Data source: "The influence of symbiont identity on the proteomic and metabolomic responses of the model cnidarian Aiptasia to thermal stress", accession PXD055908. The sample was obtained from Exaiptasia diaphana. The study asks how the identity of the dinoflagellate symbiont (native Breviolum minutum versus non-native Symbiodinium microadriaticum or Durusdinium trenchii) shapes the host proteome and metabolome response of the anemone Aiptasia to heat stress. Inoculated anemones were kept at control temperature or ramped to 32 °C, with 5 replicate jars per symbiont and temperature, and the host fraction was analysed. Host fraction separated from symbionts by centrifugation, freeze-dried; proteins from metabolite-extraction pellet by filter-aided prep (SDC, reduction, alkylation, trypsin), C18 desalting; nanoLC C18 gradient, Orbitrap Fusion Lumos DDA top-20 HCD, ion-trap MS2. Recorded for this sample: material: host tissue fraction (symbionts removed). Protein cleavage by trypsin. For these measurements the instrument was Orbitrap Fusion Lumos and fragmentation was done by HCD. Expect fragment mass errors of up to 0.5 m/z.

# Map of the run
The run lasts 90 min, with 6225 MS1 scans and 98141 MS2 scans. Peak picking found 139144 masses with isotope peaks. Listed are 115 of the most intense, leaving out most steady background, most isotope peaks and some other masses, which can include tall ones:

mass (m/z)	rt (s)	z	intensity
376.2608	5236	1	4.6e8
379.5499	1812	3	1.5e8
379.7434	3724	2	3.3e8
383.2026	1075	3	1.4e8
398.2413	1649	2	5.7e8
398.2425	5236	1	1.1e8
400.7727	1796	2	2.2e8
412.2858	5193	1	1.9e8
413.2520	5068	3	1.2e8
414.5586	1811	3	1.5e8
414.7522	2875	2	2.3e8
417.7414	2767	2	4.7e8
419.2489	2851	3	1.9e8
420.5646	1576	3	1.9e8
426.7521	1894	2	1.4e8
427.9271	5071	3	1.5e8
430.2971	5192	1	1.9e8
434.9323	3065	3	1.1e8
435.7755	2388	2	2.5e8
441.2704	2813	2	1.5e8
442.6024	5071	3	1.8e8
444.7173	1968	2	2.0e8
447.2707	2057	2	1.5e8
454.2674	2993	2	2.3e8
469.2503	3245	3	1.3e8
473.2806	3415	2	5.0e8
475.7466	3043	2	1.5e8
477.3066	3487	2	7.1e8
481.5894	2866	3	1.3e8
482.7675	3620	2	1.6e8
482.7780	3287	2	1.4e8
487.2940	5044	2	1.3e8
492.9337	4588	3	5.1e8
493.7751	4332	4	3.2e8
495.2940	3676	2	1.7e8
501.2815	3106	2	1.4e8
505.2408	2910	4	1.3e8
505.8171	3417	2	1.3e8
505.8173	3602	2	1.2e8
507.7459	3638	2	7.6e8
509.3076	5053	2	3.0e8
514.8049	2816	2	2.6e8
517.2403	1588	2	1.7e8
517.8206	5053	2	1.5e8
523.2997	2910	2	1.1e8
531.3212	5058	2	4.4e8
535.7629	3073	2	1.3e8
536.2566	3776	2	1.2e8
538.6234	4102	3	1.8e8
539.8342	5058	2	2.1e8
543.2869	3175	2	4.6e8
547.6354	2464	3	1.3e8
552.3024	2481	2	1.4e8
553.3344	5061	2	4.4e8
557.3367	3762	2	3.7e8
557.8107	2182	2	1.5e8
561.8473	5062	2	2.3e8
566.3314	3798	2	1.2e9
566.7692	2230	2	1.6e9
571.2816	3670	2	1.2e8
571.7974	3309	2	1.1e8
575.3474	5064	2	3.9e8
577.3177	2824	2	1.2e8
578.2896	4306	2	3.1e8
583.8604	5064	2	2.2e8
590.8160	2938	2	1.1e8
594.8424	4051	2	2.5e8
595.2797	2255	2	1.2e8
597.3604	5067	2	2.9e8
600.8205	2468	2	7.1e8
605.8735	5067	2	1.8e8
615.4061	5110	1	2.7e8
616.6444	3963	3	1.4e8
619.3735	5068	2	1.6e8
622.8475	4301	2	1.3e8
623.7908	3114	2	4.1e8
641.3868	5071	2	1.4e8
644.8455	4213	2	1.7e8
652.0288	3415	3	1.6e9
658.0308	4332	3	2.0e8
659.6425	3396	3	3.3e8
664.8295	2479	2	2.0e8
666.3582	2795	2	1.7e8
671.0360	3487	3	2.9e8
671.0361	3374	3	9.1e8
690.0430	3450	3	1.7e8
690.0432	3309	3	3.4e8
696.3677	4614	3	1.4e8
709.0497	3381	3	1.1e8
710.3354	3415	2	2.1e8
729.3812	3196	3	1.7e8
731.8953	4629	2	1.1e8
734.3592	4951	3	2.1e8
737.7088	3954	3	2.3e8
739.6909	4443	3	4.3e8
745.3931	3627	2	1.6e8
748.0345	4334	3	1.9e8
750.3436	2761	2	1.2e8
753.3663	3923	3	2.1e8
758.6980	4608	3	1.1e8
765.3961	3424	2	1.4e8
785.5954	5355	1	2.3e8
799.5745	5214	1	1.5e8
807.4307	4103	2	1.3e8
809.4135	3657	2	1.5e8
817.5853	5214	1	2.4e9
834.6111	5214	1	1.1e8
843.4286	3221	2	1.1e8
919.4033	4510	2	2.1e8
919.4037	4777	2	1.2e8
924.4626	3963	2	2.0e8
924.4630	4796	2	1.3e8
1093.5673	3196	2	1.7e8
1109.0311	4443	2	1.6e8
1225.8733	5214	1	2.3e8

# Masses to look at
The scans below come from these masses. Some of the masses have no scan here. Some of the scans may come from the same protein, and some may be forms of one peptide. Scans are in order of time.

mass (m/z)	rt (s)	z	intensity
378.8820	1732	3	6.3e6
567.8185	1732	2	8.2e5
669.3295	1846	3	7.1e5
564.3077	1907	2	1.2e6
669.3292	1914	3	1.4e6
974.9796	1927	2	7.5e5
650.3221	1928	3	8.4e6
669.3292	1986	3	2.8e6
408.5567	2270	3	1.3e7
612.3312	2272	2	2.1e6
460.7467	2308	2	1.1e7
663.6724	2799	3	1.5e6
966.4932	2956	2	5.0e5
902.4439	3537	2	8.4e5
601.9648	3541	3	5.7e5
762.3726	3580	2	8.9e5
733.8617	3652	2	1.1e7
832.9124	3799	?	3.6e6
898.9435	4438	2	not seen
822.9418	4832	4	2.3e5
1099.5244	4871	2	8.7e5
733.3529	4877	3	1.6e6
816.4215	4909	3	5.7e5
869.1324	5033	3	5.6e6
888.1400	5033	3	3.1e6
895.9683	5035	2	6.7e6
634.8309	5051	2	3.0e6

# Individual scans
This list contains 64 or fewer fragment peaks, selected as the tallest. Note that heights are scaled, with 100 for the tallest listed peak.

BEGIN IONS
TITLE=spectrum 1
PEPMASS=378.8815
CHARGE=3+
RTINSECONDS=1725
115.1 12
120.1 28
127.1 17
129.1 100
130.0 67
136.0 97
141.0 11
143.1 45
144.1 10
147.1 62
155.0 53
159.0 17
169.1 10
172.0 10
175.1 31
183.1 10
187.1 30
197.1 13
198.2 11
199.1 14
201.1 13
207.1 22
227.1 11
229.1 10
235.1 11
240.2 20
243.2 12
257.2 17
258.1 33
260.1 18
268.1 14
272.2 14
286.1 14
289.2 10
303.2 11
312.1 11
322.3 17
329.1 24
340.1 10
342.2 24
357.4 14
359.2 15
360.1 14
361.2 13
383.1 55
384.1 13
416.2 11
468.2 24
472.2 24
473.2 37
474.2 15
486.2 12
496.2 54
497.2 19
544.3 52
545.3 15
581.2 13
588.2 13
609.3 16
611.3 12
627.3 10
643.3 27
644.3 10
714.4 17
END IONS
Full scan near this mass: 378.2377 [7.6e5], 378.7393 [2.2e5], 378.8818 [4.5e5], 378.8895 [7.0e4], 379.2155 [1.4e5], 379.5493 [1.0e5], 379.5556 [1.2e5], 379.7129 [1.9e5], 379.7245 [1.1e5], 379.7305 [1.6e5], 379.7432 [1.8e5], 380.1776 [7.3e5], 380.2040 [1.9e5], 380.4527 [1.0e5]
Ion assignments:
ion	m/z
y1	175.1
y2	303.2
y3	416.2
y4	473.2
y5	544.3
y6	643.3
y6(2+)	322.3
y7	714.4
y10(2+)	486.2
b2	235.1
a2	207.1
immonium Y	136.0
y4 13C	474.2
y5 13C	545.3
y6 13C	644.3
Peptide candidates:
1. YADAAVAGIKR | 99%
Source protein: Cytosol aminopeptidase domain-containing protein (A0A913X1F1)

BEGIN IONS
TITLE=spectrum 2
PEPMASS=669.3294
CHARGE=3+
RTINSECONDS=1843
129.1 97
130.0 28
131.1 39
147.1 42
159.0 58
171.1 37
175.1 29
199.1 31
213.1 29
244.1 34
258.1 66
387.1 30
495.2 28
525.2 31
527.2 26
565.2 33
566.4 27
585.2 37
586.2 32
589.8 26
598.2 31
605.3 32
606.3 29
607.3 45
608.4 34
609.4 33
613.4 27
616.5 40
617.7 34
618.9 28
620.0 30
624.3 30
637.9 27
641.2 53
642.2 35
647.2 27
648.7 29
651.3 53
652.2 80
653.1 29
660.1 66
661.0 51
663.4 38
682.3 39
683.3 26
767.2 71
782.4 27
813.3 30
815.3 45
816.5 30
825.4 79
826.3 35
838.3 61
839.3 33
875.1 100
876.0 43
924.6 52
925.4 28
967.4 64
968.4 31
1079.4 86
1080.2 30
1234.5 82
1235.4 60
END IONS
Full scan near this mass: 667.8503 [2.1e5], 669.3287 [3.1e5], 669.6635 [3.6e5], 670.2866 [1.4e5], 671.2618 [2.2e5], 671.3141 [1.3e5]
Ion assignments:
ion	m/z
y1	175.1
y5	565.2
y6	652.2
y7	767.2
y8	838.3
y9	967.4
y12	1234.5
y13(2+)	682.3
y15(2+)	825.4
y16(2+)	875.1
y17(2+)	924.6
b2	159.0
b3	258.1
b11(2+)	585.2
b12(2+)	620.0
b16-18(2+)	813.3
a2	131.1
precursor-18(3+)	663.4
y6 13C	653.1
y8 13C	839.3
y9 13C	968.4
y12 13C	1235.4
Peptide candidates:
1. SAVVDD(+57.02)KPAVEADSTTTSR | 35%
2. SAVVD(+57.02)DKPAVEADSTTTSR | 35%
3. other | 30%
The peaks do not settle the modification site.
Source protein: Reticulon-like protein (A0A913Y055), if the peptide is right

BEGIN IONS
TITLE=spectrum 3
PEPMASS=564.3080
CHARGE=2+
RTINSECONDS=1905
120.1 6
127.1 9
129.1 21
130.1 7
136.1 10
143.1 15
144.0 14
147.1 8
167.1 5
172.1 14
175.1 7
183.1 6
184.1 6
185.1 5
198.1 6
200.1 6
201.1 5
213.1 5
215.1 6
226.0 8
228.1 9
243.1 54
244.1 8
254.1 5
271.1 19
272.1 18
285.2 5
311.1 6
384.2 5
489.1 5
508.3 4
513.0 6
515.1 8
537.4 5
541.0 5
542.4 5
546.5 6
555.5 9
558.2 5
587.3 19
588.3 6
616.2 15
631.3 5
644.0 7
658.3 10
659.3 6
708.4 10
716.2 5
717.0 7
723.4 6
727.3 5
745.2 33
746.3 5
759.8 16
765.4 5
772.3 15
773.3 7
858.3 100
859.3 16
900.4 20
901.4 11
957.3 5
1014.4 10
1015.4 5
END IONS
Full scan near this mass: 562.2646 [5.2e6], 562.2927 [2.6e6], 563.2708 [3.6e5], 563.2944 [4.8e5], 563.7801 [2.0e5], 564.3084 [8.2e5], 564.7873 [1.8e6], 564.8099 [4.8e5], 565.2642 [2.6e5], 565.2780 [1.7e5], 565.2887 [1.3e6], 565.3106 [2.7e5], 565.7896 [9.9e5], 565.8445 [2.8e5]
Ion assignments:
ion	m/z
y1	147.1
y5	587.3
y6	658.3
y7	772.3
y9	900.4
y10	1014.4
b2	228.1
b3	285.2
y1-18	129.1
a2	200.1
precursor-18(2+)	555.5
y5 13C	588.3
y7 13C	773.3
y9 13C	901.4
y10 13C	1015.4
Peptide candidates:
1. INGANAPELTK | 90%
Source protein: Thioredoxin domain-containing protein (A0A913Y2V8)

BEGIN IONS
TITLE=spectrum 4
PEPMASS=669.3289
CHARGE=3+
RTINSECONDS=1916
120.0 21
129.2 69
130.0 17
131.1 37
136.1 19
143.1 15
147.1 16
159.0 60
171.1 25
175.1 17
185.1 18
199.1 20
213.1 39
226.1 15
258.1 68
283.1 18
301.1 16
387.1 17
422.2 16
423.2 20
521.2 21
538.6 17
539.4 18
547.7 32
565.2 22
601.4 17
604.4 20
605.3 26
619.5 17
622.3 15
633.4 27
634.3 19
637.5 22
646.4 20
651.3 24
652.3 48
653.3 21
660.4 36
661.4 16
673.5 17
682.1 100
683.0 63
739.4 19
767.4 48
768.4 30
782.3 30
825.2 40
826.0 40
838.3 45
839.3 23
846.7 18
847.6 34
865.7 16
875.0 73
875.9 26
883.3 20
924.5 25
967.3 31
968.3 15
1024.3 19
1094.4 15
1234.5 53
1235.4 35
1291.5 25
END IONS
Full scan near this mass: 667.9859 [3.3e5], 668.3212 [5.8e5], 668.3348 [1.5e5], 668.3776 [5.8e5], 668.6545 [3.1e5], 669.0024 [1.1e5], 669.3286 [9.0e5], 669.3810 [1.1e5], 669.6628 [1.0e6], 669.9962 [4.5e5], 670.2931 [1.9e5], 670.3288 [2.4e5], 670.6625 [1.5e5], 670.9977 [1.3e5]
Ion assignments:
ion	m/z
y1	175.1
y5	565.2
y5(2+)	283.1
y6	652.3
y7	767.4
y8	838.3
y9	1024.3
y12	1291.5
y12(2+)	646.4
y15(2+)	825.2
y16(2+)	875.0
y17(2+)	924.5
b2	159.0
b3	258.1
b9	883.3
y12-18(2+)	637.5
a2	131.1
y6 13C	653.3
y7 13C	768.4
y8 13C	839.3
Peptide candidates:
1. SAVVDDKPAVE(+57.02)ADSTTTSR | 50%
2. SAVVD(+57.02)DKPAVEADSTTTSR | 15%
3. other | 35%
The peaks do not settle the modification site.
Source protein: Reticulon-like protein (A0A913Y055), if the peptide is right

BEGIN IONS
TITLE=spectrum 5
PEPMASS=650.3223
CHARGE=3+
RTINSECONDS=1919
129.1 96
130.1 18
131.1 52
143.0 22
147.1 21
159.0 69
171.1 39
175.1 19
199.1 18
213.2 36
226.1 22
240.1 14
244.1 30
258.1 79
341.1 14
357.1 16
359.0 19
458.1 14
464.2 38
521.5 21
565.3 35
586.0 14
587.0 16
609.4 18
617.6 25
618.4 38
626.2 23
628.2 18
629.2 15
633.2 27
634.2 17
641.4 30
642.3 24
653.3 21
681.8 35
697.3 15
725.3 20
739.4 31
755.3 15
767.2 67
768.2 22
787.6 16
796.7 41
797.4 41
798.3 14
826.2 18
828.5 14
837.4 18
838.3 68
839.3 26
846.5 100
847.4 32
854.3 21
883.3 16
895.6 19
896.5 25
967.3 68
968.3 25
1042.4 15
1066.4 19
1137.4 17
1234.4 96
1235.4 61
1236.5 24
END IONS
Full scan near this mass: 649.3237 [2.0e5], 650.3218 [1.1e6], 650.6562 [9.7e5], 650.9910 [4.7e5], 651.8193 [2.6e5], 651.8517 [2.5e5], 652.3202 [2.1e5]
Ion assignments:
ion	m/z
y1	175.1
y4	464.2
y5	565.3
y7	767.2
y8	838.3
y9	967.3
y10	1066.4
y11	1137.4
y12	1234.4
y13(2+)	681.8
y14(2+)	739.4
y15(2+)	796.7
y16(2+)	846.5
b2	159.0
b3	258.1
b4	357.1
b6	587.0
b9	883.3
y2-18	244.1
y16-18(2+)	837.4
b3-18	240.1
b7-18	697.3
a2	131.1
y7 13C	768.2
y8 13C	839.3
y9 13C	968.3
y12 13C	1235.4
Peptide candidates:
1. SAVVDDKPAVEADSTTTSR | 99%
Source protein: Reticulon-like protein (A0A913Y055)

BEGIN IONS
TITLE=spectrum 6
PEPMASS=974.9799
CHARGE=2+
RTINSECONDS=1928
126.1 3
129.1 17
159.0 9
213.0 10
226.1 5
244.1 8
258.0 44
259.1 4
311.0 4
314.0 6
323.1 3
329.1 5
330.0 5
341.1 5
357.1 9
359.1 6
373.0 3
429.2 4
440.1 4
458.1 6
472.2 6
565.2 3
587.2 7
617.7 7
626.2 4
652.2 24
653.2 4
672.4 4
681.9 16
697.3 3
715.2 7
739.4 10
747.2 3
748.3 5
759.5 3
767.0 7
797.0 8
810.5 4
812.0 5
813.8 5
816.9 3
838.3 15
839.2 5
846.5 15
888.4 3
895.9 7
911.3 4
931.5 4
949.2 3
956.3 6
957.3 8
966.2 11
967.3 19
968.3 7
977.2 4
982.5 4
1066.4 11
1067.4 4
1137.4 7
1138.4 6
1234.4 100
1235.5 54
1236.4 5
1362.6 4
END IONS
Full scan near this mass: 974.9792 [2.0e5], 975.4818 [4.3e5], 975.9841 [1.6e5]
Same neutral mass as scan 5, in a different charge state and at about the same time. Recurring here: that scan's y8, y9, y10, y11, y12, y13(2+), y14(2+) and y16(2+).
Ion assignments:
ion	m/z
y5	565.2
y6	652.2
y8	838.3
y9	967.3
y10	1066.4
y11	1137.4
y12	1234.4
y12(2+)	617.7
y13	1362.6
y13(2+)	681.9
y14(2+)	739.4
y16(2+)	846.5
y17(2+)	895.9
y18(2+)	931.5
b2	159.0
b3	258.0
b4	357.1
b5	472.2
b6	587.2
b7	715.2
b10	982.5
y2-18	244.1
y9-18	949.2
b7-18	697.3
a4	329.1
precursor-18(2+)	966.2
y6 13C	653.2
y8 13C	839.2
y9 13C	968.3
y10 13C	1067.4
y11 13C	1138.4
y12 13C	1235.5
Peptide candidates:
1. SAVVDDKPAVEADSTTTSR | 99%
Source protein: Reticulon-like protein (A0A913Y055)

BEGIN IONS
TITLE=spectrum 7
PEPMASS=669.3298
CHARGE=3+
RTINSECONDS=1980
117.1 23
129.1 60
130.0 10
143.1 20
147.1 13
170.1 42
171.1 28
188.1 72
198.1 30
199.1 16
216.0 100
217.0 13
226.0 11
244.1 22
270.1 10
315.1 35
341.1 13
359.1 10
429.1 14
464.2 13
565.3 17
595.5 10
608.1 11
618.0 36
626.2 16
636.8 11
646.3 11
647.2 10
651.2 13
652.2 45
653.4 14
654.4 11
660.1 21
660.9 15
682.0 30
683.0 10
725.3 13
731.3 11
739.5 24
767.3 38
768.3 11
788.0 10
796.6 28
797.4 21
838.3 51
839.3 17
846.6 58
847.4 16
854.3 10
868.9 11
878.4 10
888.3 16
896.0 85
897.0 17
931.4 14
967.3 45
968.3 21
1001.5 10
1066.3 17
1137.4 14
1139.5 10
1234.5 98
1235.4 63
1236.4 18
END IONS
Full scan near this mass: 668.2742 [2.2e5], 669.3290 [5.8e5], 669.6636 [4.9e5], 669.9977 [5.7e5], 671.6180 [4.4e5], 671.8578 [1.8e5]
Against scan 6, the neutral mass is about 57.02 Da heavier. Shared peaks include scan 6's y11, y12, y12(2+), y13(2+), y14(2+), y16(2+), y17(2+) and y18(2+). Moved by the same mass: scan 6's b2 to 216.0, b3 to 315.1.
Ion assignments:
ion	m/z
y4	464.2
y5	565.3
y6	652.2
y7	767.3
y8	838.3
y9	967.3
y10	1066.3
y11	1137.4
y12	1234.5
y12(2+)	618.0
y13(2+)	682.0
y14(2+)	739.5
y16(2+)	846.6
y17(2+)	896.0
y18(2+)	931.4
b2	216.0
b3	315.1
y15-18(2+)	788.0
b2-18	198.1
b6-18	626.2
a1	117.1
a2	188.1
y6 13C	653.4
y7 13C	768.3
y8 13C	839.3
y9 13C	968.3
y12 13C	1235.4
Peptide candidates:
1. (+57.02)-SAVVDDKPAVEADSTTTSR | 85%
2. other | 15%
Source protein: Reticulon-like protein (A0A913Y055)

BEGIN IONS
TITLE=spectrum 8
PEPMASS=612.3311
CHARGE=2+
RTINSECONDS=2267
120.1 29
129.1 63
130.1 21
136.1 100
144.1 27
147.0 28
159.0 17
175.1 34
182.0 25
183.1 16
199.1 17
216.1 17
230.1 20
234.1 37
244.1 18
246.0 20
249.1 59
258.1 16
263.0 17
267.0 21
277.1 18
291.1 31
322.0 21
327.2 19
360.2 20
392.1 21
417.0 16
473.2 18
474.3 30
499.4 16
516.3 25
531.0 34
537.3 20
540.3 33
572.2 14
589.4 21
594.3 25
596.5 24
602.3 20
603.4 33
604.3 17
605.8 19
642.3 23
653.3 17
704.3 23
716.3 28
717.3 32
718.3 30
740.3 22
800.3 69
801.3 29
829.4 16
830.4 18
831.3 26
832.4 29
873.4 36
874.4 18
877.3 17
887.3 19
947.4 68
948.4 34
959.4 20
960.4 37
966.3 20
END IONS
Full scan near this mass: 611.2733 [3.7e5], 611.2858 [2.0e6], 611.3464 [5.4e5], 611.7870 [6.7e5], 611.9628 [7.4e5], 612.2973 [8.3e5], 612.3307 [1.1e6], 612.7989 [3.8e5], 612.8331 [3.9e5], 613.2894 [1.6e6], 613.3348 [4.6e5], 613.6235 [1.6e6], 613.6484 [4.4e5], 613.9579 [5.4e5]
Ion assignments:
ion	m/z
y1	147.0
y2	234.1
y5	589.4
y6	704.3
y7	832.4
y8	947.4
y8(2+)	474.3
y9(2+)	531.0
b2	277.1
b3	392.1
b7	877.3
y1-18	129.1
y2-18	216.1
a2	249.1
precursor-18(2+)	603.4
y8 13C	948.4
Peptide candidates:
1. YLDKDIEISK | 99%
Source protein: Reticulon-like protein (A0A913Y055)

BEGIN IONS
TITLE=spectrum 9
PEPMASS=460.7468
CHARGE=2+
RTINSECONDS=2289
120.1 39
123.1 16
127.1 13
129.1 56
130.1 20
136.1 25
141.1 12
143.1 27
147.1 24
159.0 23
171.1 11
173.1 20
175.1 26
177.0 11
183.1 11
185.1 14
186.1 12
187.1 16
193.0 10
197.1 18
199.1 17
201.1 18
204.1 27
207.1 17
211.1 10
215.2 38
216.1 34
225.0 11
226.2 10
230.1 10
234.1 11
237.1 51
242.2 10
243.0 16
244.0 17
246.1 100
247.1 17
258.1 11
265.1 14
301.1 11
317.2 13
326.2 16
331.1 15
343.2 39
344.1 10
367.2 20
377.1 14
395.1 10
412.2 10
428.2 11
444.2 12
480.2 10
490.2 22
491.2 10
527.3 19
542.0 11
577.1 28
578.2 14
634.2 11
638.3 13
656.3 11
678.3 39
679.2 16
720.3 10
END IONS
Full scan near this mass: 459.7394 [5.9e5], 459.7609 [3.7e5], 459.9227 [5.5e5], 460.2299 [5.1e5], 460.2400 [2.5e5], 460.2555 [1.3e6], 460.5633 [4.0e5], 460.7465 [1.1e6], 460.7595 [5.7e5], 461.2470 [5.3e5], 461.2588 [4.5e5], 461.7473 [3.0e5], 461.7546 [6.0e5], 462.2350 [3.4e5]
Ion assignments:
ion	m/z
y1	175.1
y2	246.1
y3	343.2
y4	490.2
y6	678.3
b2	243.0
b3	344.1
b2-18	225.0
a2	215.2
b3-18 or y3-17	326.2
immonium F	120.1
y6 13C	679.2
Peptide candidates:
1. ELTSFPAR | 95%
Source protein: Reticulon-like protein (A0A913Y055)

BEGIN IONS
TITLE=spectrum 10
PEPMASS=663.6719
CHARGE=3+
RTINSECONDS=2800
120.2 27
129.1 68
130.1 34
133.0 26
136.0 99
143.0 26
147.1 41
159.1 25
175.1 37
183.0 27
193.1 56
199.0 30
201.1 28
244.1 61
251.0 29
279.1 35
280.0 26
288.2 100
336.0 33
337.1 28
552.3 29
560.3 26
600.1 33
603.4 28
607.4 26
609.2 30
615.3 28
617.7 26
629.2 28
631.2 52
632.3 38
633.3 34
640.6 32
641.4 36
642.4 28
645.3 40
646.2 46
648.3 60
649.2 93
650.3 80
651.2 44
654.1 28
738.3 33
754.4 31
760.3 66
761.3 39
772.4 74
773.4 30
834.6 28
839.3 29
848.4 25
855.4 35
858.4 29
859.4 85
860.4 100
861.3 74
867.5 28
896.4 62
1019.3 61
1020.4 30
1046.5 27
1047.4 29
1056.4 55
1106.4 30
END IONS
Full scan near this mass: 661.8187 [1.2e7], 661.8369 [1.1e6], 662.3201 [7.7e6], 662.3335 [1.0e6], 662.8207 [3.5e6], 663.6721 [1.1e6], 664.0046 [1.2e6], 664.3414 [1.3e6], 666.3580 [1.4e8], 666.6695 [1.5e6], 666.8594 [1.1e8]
Ion assignments:
ion	m/z
y1	147.1
y2	244.1
y5	560.3
y6	631.2
y7	760.3
y8	859.4
y9	1019.3
y11(2+)	609.2
b4(2+)	251.0
b7	772.4
b11(2+)	615.3
b2-17	199.0
y7 13C	761.3
b7 13C	773.4
y9 13C	1020.4
Peptide candidates:
1. KSD(+57.02)IASLPTC(+57.02)VEATTNPK | 35%
2. (+57.02)-KSDIASLPTC(+57.02)VEATTNPK | 30%
3. other | 35%
The peaks do not settle the modification site.
Source protein: Cytosol aminopeptidase domain-containing protein (A0A913X1F1), if the peptide is right

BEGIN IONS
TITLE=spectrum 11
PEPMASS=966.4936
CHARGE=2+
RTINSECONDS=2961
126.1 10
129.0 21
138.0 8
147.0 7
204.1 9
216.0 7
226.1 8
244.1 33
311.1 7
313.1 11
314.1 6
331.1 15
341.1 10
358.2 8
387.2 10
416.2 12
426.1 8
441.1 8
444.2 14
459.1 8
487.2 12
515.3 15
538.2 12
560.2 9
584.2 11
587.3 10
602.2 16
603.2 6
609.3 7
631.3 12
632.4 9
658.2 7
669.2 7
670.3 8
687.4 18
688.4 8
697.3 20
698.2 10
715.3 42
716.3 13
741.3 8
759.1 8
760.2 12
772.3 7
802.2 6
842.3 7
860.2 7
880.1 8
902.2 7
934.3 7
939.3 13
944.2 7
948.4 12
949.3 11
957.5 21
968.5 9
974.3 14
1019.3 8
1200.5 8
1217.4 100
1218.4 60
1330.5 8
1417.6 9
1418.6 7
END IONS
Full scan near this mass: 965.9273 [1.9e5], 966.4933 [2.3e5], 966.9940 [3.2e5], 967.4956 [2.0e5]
Ion assignments:
ion	m/z
y1	147.0
y2	244.1
y3	358.2
y4	459.1
y5	560.2
y6	631.3
y7	760.2
y9	1019.3
y11	1217.4
y11(2+)	609.3
y12	1330.5
y13	1417.6
b2	216.0
b3	331.1
b4	444.2
b5	515.3
b6	602.2
b7	715.3
y1-18	129.0
y2-18	226.1
y3-17	341.1
y8-17	842.3
y11-17	1200.5
b3-18	313.1
b4-18	426.1
b6-18	584.2
b7-18	697.3
a4	416.2
a5	487.2
a7	687.4
precursor-18(2+)	957.5
b6 13C	603.2
b7 13C	716.3
y11 13C	1218.4
y13 13C	1418.6
Peptide candidates:
1. KSDIASLPTC(+57.02)VEATTNPK | 99%
Source protein: Cytosol aminopeptidase domain-containing protein (A0A913X1F1)

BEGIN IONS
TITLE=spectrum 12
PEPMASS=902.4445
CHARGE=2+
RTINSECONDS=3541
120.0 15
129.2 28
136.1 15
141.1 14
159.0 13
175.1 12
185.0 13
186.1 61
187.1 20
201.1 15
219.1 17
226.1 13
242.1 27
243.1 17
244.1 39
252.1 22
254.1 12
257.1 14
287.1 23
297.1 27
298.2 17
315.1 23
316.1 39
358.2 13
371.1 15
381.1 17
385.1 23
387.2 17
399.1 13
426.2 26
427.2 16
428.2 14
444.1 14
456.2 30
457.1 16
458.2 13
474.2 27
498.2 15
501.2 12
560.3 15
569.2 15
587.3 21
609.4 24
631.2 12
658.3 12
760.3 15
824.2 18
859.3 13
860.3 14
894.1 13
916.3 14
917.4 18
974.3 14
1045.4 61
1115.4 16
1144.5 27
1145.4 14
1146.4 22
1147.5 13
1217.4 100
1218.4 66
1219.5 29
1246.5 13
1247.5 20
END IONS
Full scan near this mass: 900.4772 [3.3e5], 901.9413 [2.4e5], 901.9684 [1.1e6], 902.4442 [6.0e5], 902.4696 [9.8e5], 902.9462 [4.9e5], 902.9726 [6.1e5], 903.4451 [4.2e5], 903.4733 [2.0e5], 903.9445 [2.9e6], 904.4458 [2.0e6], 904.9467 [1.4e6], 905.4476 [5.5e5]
Against scan 11, this peptide measures about 128.10 Da lighter. Recurring here: that scan's y2, y3, y5, y6, y7, y11 and y11(2+). Shifted by that mass: scan 11's b4 to 316.1 (b3 here), b5 to 387.2 (b4 here), b6 to 474.2 (b5 here), b7 to 587.3 (b6 here).
Ion assignments:
ion	m/z
y2	244.1
y3	358.2
y5	560.3
y6	631.2
y7	760.3
y8	859.3
y11	1217.4
y11(2+)	609.4
b3	316.1
b4	387.2
b5	474.2
b6	587.3
y1-18	129.2
y2-18	226.1
b2-18	185.0
b5-18	456.2
b6-18	569.2
a2	175.1
a9	917.4
y11 13C	1218.4
Peptide candidates:
1. SDIASLPTC(+57.02)VEATTNPK | 99%
Source protein: Cytosol aminopeptidase domain-containing protein (A0A913X1F1)

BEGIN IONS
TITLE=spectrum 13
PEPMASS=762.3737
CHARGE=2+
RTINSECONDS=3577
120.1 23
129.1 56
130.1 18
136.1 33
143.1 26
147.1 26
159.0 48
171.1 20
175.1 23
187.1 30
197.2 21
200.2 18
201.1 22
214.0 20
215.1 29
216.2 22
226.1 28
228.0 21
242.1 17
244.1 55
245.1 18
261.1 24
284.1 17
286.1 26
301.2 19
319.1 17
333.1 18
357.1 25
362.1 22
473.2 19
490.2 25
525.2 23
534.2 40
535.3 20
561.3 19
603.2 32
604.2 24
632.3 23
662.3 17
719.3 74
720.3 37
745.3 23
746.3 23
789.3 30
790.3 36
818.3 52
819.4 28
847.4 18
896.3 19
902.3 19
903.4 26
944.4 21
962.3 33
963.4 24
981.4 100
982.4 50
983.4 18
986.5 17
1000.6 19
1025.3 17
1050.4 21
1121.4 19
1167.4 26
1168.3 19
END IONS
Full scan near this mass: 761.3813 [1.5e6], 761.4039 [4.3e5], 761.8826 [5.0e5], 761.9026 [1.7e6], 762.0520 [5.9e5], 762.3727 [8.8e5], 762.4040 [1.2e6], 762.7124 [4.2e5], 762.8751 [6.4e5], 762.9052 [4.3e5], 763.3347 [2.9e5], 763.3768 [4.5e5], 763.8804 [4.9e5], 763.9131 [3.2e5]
Ion assignments: none made
Peptide candidates: not identified

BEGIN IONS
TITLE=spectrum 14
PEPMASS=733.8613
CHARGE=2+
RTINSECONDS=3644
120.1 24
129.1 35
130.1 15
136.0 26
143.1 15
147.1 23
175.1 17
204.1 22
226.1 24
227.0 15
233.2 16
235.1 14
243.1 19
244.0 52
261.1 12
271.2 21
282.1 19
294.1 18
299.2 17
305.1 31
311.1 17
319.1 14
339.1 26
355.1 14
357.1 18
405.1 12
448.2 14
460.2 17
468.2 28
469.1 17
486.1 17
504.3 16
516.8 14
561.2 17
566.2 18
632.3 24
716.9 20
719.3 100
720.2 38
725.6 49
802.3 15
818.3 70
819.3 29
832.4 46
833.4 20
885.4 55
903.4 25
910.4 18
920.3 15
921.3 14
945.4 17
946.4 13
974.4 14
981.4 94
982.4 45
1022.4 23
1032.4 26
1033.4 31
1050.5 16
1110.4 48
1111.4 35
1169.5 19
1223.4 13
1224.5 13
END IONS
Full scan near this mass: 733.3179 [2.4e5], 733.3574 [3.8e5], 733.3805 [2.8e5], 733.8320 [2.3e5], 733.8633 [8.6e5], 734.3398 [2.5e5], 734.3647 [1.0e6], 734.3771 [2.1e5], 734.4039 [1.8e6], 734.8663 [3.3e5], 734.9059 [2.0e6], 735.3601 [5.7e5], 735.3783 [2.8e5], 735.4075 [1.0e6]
Ion assignments:
ion	m/z
y1	175.1
y3	319.1
y4	448.2
y5	561.2
y6	632.3
y7	719.3
y8	818.3
y9	981.4
y10	1110.4
y11	1223.4
b2	244.0
b3	357.1
b4	486.1
b2-18	226.1
b3-18	339.1
b4-18	468.2
precursor-17(2+)	725.6
immonium Y	136.0
y7 13C	720.2
y8 13C	819.3
y9 13C	982.4
y10 13C	1111.4
Peptide candidates:
1. ENLEYVSALESGR | 99%
Source protein: Cytosol aminopeptidase domain-containing protein (A0A913X1F1)

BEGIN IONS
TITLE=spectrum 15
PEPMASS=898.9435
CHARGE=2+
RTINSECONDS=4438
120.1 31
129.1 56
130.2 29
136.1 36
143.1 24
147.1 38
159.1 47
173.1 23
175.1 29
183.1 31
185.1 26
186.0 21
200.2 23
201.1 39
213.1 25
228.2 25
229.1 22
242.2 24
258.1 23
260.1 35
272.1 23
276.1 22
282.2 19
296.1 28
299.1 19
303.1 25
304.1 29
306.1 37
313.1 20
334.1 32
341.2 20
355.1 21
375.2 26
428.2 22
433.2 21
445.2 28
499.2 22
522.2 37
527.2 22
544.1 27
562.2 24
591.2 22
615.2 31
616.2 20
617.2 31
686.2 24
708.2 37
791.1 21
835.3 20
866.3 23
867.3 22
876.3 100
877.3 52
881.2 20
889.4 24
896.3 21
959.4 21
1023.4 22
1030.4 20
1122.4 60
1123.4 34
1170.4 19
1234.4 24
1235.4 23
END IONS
Ion assignments:
ion	m/z
y1	147.1
y2	260.1
y3	375.2
y4	522.2
y5	708.2
y7	876.3
y8	1023.4
b2	201.1
b4	428.2
b5	499.2
y1-18	129.1
y2-18	242.2
b2-18	183.1
b3-18	296.1
b7-17	686.2
a2	173.1
immonium F	120.1
immonium W	159.1
y7 13C	877.3
Peptide candidates:
1. VTLNAGM(+15.99)AM(+15.99)PAWFDIK | 99%
Source protein: palmitoyl-protein hydrolase (A0A913YA54)

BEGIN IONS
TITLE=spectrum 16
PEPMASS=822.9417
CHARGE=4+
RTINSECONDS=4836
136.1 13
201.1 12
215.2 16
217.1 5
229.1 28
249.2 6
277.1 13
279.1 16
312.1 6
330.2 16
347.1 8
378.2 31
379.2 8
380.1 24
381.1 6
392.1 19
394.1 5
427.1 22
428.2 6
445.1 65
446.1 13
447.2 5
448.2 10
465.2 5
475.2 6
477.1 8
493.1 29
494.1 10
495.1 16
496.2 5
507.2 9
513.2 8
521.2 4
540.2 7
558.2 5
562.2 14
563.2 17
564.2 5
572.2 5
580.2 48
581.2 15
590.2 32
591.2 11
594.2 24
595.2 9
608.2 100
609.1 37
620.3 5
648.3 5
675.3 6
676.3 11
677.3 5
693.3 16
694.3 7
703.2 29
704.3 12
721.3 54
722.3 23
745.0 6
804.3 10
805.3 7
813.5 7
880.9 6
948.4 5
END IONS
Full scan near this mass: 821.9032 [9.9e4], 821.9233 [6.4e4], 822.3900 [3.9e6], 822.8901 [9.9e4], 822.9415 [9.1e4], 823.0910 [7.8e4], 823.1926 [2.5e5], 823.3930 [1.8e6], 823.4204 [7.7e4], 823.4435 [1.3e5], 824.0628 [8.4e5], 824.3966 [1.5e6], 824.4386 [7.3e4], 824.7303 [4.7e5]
Ion assignments:
ion	m/z
y9	948.4
y17(2+)	880.9
b2	229.1
b11(2+)	563.2
a2	201.1
immonium Y	136.1
Peptide candidates:
1. LDQAAGKDVLLYQLSEGPPFVVHAPTGPVNR | 60%
2. other | 40%
Source protein: Cytosol aminopeptidase domain-containing protein (A0A913X1F1), if the peptide is right

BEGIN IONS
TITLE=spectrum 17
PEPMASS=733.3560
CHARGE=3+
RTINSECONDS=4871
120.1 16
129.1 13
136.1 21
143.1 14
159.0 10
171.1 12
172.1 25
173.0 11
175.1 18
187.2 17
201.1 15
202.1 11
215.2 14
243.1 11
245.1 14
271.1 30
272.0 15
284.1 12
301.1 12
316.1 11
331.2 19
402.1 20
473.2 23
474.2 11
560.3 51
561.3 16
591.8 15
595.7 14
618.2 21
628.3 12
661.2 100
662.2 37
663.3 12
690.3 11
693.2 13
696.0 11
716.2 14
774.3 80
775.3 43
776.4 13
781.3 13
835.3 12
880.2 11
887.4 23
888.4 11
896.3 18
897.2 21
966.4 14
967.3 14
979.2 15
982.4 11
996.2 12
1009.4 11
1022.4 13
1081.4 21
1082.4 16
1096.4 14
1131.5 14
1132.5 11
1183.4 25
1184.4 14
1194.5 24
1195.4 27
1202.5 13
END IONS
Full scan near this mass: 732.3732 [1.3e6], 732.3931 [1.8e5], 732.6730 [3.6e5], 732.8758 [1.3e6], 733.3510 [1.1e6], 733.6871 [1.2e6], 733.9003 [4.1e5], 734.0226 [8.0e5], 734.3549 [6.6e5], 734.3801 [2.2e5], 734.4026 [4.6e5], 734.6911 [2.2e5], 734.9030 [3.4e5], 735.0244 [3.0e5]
Ion assignments:
ion	m/z
y1	175.1
y3	331.2
y4	402.1
y5	473.2
y6	560.3
y7	661.2
y8	774.3
y9	887.4
y11	1131.5
y12	1202.5
b3	301.1
b8	897.2
b9	996.2
b11(2+)	591.8
b7-18	716.2
b8-17	880.2
immonium Y	136.1
y6 13C	561.3
y7 13C	662.2
y8 13C	775.3
y9 13C	888.4
y11 13C	1132.5
Peptide candidates:
1. NSVGSEC(+57.02)YVADEIITSAAGVR | 99%
Source protein: Cytosol aminopeptidase domain-containing protein (A0A913X1F1)

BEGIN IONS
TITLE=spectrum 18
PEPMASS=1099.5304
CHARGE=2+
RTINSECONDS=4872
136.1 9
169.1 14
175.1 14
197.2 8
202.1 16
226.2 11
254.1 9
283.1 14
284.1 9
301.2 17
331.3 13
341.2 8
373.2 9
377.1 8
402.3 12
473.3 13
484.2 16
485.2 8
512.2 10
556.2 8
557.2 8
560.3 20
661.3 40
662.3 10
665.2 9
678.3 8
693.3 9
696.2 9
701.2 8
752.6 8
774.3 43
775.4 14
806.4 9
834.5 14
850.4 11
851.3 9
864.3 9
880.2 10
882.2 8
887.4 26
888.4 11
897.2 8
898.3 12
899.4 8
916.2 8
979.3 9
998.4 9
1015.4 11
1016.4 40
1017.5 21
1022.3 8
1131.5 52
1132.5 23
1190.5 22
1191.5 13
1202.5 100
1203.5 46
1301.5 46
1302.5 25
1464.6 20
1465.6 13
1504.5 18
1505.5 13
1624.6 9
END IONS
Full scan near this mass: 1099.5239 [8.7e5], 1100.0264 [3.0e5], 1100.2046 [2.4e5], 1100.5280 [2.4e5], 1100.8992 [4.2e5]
The same neutral mass as scan 17, in a different charge state and at about the same time. The peaks in common include that scan's y4, y5, y6, y7, y8, y9, y11 and y12.
Ion assignments:
ion	m/z
y1	175.1
y3	331.3
y4	402.3
y5	473.3
y6	560.3
y7	661.3
y8	774.3
y9	887.4
y10	1016.4
y11	1131.5
y12	1202.5
y13	1301.5
y14	1464.6
y15	1624.6
b2	202.1
b3	301.2
b8	897.2
y10-18	998.4
b3-18	283.1
b4-17	341.2
b6-18	556.2
b8-17	880.2
b9-17	979.3
immonium Y	136.1
y7 13C	662.3
y8 13C	775.4
y9 13C	888.4
y10 13C	1017.5
y11 13C	1132.5
y12 13C	1203.5
y13 13C	1302.5
y14 13C	1465.6
Peptide candidates:
1. NSVGSEC(+57.02)YVADEIITSAAGVR | 99%
Source protein: Cytosol aminopeptidase domain-containing protein (A0A913X1F1)

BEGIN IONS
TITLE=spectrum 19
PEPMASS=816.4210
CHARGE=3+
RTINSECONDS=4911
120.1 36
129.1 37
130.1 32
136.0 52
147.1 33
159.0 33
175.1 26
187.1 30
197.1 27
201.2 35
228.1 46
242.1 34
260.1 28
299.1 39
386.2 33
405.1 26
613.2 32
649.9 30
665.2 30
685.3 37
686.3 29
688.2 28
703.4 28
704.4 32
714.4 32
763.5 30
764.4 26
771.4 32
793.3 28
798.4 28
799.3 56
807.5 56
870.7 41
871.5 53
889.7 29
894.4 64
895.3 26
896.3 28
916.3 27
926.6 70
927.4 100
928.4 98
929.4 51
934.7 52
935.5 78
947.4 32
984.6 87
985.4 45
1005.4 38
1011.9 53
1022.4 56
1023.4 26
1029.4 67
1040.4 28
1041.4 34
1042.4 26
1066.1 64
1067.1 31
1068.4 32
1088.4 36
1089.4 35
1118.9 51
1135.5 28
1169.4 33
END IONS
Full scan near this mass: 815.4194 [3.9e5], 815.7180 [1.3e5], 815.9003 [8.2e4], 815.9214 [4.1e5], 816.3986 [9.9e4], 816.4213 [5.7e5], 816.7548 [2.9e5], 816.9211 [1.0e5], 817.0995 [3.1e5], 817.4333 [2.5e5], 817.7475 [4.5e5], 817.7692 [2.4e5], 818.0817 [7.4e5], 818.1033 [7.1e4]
Ion assignments:
ion	m/z
y1	175.1
y3	386.2
y6	685.3
y7	799.3
y8	927.4
y9	1040.4
y10	1169.4
y11(2+)	649.9
y12(2+)	714.4
y15(2+)	870.7
y16(2+)	934.7
y17(2+)	984.6
y18(2+)	1066.1
b2	159.0
b13(2+)	704.4
immonium Y	136.0
Peptide candidates:
1. ASSAYVQSLIEEEIKNGIEPNR | 99%
Source protein: palmitoyl-protein hydrolase (A0A913YA54)

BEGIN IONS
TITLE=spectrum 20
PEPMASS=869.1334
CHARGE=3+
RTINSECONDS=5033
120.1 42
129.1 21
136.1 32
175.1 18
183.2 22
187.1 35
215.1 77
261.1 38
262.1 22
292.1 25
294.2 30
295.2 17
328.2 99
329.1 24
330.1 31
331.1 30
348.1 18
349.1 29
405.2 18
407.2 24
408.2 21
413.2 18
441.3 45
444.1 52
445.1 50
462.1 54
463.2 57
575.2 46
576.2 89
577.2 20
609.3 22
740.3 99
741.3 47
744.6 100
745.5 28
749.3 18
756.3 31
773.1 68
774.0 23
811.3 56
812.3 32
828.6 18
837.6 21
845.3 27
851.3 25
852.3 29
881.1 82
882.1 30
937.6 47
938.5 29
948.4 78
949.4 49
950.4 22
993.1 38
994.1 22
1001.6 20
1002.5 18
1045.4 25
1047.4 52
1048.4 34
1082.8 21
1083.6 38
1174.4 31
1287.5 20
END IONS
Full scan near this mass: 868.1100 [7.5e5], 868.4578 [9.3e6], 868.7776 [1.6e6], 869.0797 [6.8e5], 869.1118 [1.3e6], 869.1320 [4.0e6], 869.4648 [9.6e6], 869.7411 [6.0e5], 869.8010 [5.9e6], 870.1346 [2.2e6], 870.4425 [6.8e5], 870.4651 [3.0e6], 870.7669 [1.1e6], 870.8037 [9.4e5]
Ion assignments:
ion	m/z
y1	175.1
y7	740.3
y8	811.3
y9	948.4
y10	1047.4
y14(2+)	744.6
y15(2+)	773.1
y16(2+)	837.6
y17(2+)	881.1
y18(2+)	937.6
y19(2+)	1001.6
y20(2+)	1083.6
b2	215.1
b3	328.2
b4	441.3
b7	845.3
a2	187.1
a4	413.2
immonium F	120.1
immonium Y	136.1
y7 13C	741.3
y8 13C	812.3
y9 13C	949.4
y10 13C	1048.4
Peptide candidates:
1. DVLLYQLSEGPPFVVHAPTGPVNR | 99%
Source protein: Cytosol aminopeptidase domain-containing protein (A0A913X1F1)

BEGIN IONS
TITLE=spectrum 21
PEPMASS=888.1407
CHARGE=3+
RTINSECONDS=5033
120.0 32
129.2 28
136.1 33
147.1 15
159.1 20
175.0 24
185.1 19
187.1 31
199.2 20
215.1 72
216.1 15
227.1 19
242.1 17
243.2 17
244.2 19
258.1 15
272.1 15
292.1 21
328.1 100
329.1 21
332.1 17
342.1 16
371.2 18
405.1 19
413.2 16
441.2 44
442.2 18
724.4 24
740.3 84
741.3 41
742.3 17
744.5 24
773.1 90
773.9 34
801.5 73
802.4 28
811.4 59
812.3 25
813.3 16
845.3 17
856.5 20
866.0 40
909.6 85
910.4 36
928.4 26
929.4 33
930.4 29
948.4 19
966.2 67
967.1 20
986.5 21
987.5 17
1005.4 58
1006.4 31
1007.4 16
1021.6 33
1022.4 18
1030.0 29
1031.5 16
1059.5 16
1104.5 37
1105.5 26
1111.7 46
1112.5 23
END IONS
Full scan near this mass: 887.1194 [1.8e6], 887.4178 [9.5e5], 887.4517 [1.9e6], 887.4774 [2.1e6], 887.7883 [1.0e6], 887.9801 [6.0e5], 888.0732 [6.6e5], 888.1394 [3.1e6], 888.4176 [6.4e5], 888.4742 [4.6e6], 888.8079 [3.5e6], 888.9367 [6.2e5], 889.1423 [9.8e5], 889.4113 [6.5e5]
Compared with scan 20, the neutral mass is about 57.02 Da heavier. Recurring here: scan 20's b2, b3, b4, b7, y1, y7 and y8. Moved by the same mass, divided by the ion's charge: that scan's y9 to 1005.4, y10 to 1104.5, y14(2+) to 773.1, y15(2+) to 801.5, y16(2+) to 866.0.
Ion assignments:
ion	m/z
y1	175.0
y7	740.3
y8	811.4
y9	1005.4
y10	1104.5
y13(2+)	724.4
y14(2+)	773.1
y15(2+)	801.5
y16(2+)	866.0
y17(2+)	909.6
y18(2+)	966.2
y19(2+)	1030.0
y20(2+)	1111.7
b2	215.1
b3	328.1
b4	441.2
b7	845.3
a2	187.1
a4	413.2
y2-17 or y5(2+)	272.1
y3-17 or y7(2+)	371.2
immonium F	120.0
immonium Y	136.1
y7 13C	741.3
y8 13C	812.3
y9 13C	1006.4
y10 13C	1105.5
Peptide candidates:
1. DVLLYQLSEGPPFVVH(+57.02)APTGPVNR | 75%
2. other | 25%
Source protein: Cytosol aminopeptidase domain-containing protein (A0A913X1F1), if the peptide is right

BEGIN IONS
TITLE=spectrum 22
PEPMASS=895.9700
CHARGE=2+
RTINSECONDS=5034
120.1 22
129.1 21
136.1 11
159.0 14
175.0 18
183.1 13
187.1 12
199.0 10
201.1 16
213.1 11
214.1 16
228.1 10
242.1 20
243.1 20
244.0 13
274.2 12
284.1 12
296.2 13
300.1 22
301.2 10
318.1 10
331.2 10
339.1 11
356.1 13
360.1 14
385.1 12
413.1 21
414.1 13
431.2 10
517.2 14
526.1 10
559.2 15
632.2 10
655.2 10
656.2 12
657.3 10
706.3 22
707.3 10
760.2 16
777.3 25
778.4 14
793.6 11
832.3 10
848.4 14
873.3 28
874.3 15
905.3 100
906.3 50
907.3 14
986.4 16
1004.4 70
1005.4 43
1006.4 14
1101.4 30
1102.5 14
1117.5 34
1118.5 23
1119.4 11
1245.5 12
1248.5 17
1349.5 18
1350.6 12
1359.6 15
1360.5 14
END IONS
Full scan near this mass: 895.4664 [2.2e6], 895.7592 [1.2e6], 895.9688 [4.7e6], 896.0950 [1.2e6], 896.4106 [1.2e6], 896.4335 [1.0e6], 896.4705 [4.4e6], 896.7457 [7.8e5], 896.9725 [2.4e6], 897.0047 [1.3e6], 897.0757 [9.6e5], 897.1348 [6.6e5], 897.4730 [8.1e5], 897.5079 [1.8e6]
Ion assignments:
ion	m/z
y1	175.0
y2	274.2
y4	517.2
y5	632.2
y6	760.2
y7	873.3
y8	986.4
y9	1101.4
y10	1248.5
y11	1349.5
b2	201.1
y3-18	385.1
b3-18	296.2
b5-17	526.1
a7	777.3
immonium F	120.1
y7 13C	874.3
y9 13C	1102.5
y11 13C	1350.6
Peptide candidates:
1. LSLQTFDILQDNEVR | 99%
Source protein: Thioredoxin domain-containing protein (A0A913Y2V8)

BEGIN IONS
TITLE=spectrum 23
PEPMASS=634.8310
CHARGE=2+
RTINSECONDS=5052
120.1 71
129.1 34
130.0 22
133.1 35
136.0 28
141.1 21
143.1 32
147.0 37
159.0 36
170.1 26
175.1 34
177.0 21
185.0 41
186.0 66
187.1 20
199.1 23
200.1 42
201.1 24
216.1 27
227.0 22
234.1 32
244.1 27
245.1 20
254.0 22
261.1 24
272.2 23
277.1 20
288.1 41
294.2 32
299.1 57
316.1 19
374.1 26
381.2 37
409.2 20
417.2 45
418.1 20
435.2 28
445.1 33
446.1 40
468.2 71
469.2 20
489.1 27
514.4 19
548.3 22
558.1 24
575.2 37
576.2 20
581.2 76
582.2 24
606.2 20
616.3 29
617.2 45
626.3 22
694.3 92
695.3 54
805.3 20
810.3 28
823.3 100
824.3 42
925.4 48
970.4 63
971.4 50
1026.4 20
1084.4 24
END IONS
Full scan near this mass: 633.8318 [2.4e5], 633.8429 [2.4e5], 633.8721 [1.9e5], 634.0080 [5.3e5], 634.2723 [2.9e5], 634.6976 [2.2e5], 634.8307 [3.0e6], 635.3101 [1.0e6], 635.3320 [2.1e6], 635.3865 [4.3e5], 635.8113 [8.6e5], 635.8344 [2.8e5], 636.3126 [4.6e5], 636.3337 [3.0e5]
Ion assignments:
ion	m/z
y1	147.0
y2	294.2
y3	381.2
y4	468.2
y5	581.2
y6	694.3
y7	823.3
y8	970.4
y9	1084.4
b2	185.0
b3	299.1
b4	446.1
b5	575.2
y1-18	129.1
y2-17	277.1
b5-17	558.1
immonium F	120.1
y4 13C	469.2
y5 13C	582.2
y6 13C	695.3
y7 13C	824.3
Peptide candidates:
1. (+42.01)-AANFEILSSFK | 99%
Source protein: Presequence protease, mitochondrial (A0A913XK13)

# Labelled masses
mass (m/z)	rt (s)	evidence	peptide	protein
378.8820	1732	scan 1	YADAAVAGIKR	Cytosol aminopeptidase domain-containing protein (A0A913X1F1)
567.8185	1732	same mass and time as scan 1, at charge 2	YADAAVAGIKR	Cytosol aminopeptidase domain-containing protein (A0A913X1F1)
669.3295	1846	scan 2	SAVVDD(+57.02)KPAVEADSTTTSR (only a guess)	Reticulon-like protein (A0A913Y055), if the peptide is right
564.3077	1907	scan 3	INGANAPELTK	Thioredoxin domain-containing protein (A0A913Y2V8)
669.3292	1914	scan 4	SAVVDDKPAVE(+57.02)ADSTTTSR (uncertain)	Reticulon-like protein (A0A913Y055), if the peptide is right
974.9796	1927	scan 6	SAVVDDKPAVEADSTTTSR	Reticulon-like protein (A0A913Y055)
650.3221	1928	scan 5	SAVVDDKPAVEADSTTTSR	Reticulon-like protein (A0A913Y055)
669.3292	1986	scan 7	(+57.02)-SAVVDDKPAVEADSTTTSR	Reticulon-like protein (A0A913Y055)
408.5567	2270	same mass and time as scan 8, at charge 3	YLDKDIEISK	Reticulon-like protein (A0A913Y055)
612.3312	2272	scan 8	YLDKDIEISK	Reticulon-like protein (A0A913Y055)
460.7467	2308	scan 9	ELTSFPAR	Reticulon-like protein (A0A913Y055)
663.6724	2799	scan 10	KSD(+57.02)IASLPTC(+57.02)VEATTNPK (only a guess)	Cytosol aminopeptidase domain-containing protein (A0A913X1F1), if the peptide is right
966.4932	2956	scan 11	KSDIASLPTC(+57.02)VEATTNPK	Cytosol aminopeptidase domain-containing protein (A0A913X1F1)
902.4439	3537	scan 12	SDIASLPTC(+57.02)VEATTNPK	Cytosol aminopeptidase domain-containing protein (A0A913X1F1)
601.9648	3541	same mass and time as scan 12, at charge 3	SDIASLPTC(+57.02)VEATTNPK	Cytosol aminopeptidase domain-containing protein (A0A913X1F1)
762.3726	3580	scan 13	unknown	-
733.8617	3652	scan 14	ENLEYVSALESGR	Cytosol aminopeptidase domain-containing protein (A0A913X1F1)
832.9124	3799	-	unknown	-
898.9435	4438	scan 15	VTLNAGM(+15.99)AM(+15.99)PAWFDIK	palmitoyl-protein hydrolase (A0A913YA54)
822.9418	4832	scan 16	LDQAAGKDVLLYQLSEGPPFVVHAPTGPVNR (uncertain)	Cytosol aminopeptidase domain-containing protein (A0A913X1F1), if the peptide is right
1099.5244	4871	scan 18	NSVGSEC(+57.02)YVADEIITSAAGVR	Cytosol aminopeptidase domain-containing protein (A0A913X1F1)
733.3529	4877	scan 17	NSVGSEC(+57.02)YVADEIITSAAGVR	Cytosol aminopeptidase domain-containing protein (A0A913X1F1)
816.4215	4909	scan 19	ASSAYVQSLIEEEIKNGIEPNR	palmitoyl-protein hydrolase (A0A913YA54)
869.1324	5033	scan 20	DVLLYQLSEGPPFVVHAPTGPVNR	Cytosol aminopeptidase domain-containing protein (A0A913X1F1)
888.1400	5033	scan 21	DVLLYQLSEGPPFVVH(+57.02)APTGPVNR (uncertain)	Cytosol aminopeptidase domain-containing protein (A0A913X1F1), if the peptide is right
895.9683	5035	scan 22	LSLQTFDILQDNEVR	Thioredoxin domain-containing protein (A0A913Y2V8)
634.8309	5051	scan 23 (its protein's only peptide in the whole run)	(+42.01)-AANFEILSSFK	Presequence protease, mitochondrial (A0A913XK13) (rests on one peptide)

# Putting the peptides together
- Scans 1, 11, 12, 14, 17, 18 and 20: 6 peptides of Cytosol aminopeptidase domain-containing protein (A0A913X1F1). These scans cover residues 4-21, 62-85, 93-103, 165-177 and 320-340 of its 413 residues. Scans 10, 16 and 21 may belong here too.
- Scans 3 and 22: 2 peptides of Thioredoxin domain-containing protein (A0A913Y2V8). These scans cover residues 90-100 and 269-283 of its 326 residues.
- Scans 5, 6, 7, 8 and 9: 3 peptides of Reticulon-like protein (A0A913Y055). These scans cover residues 71-97 and 179-188 of its 282 residues. Scans 2 and 4 may belong here too.
- Scans 15 and 19: 2 peptides of palmitoyl-protein hydrolase (A0A913YA54). These scans cover residues 56-71 and 86-107 of its 220 residues.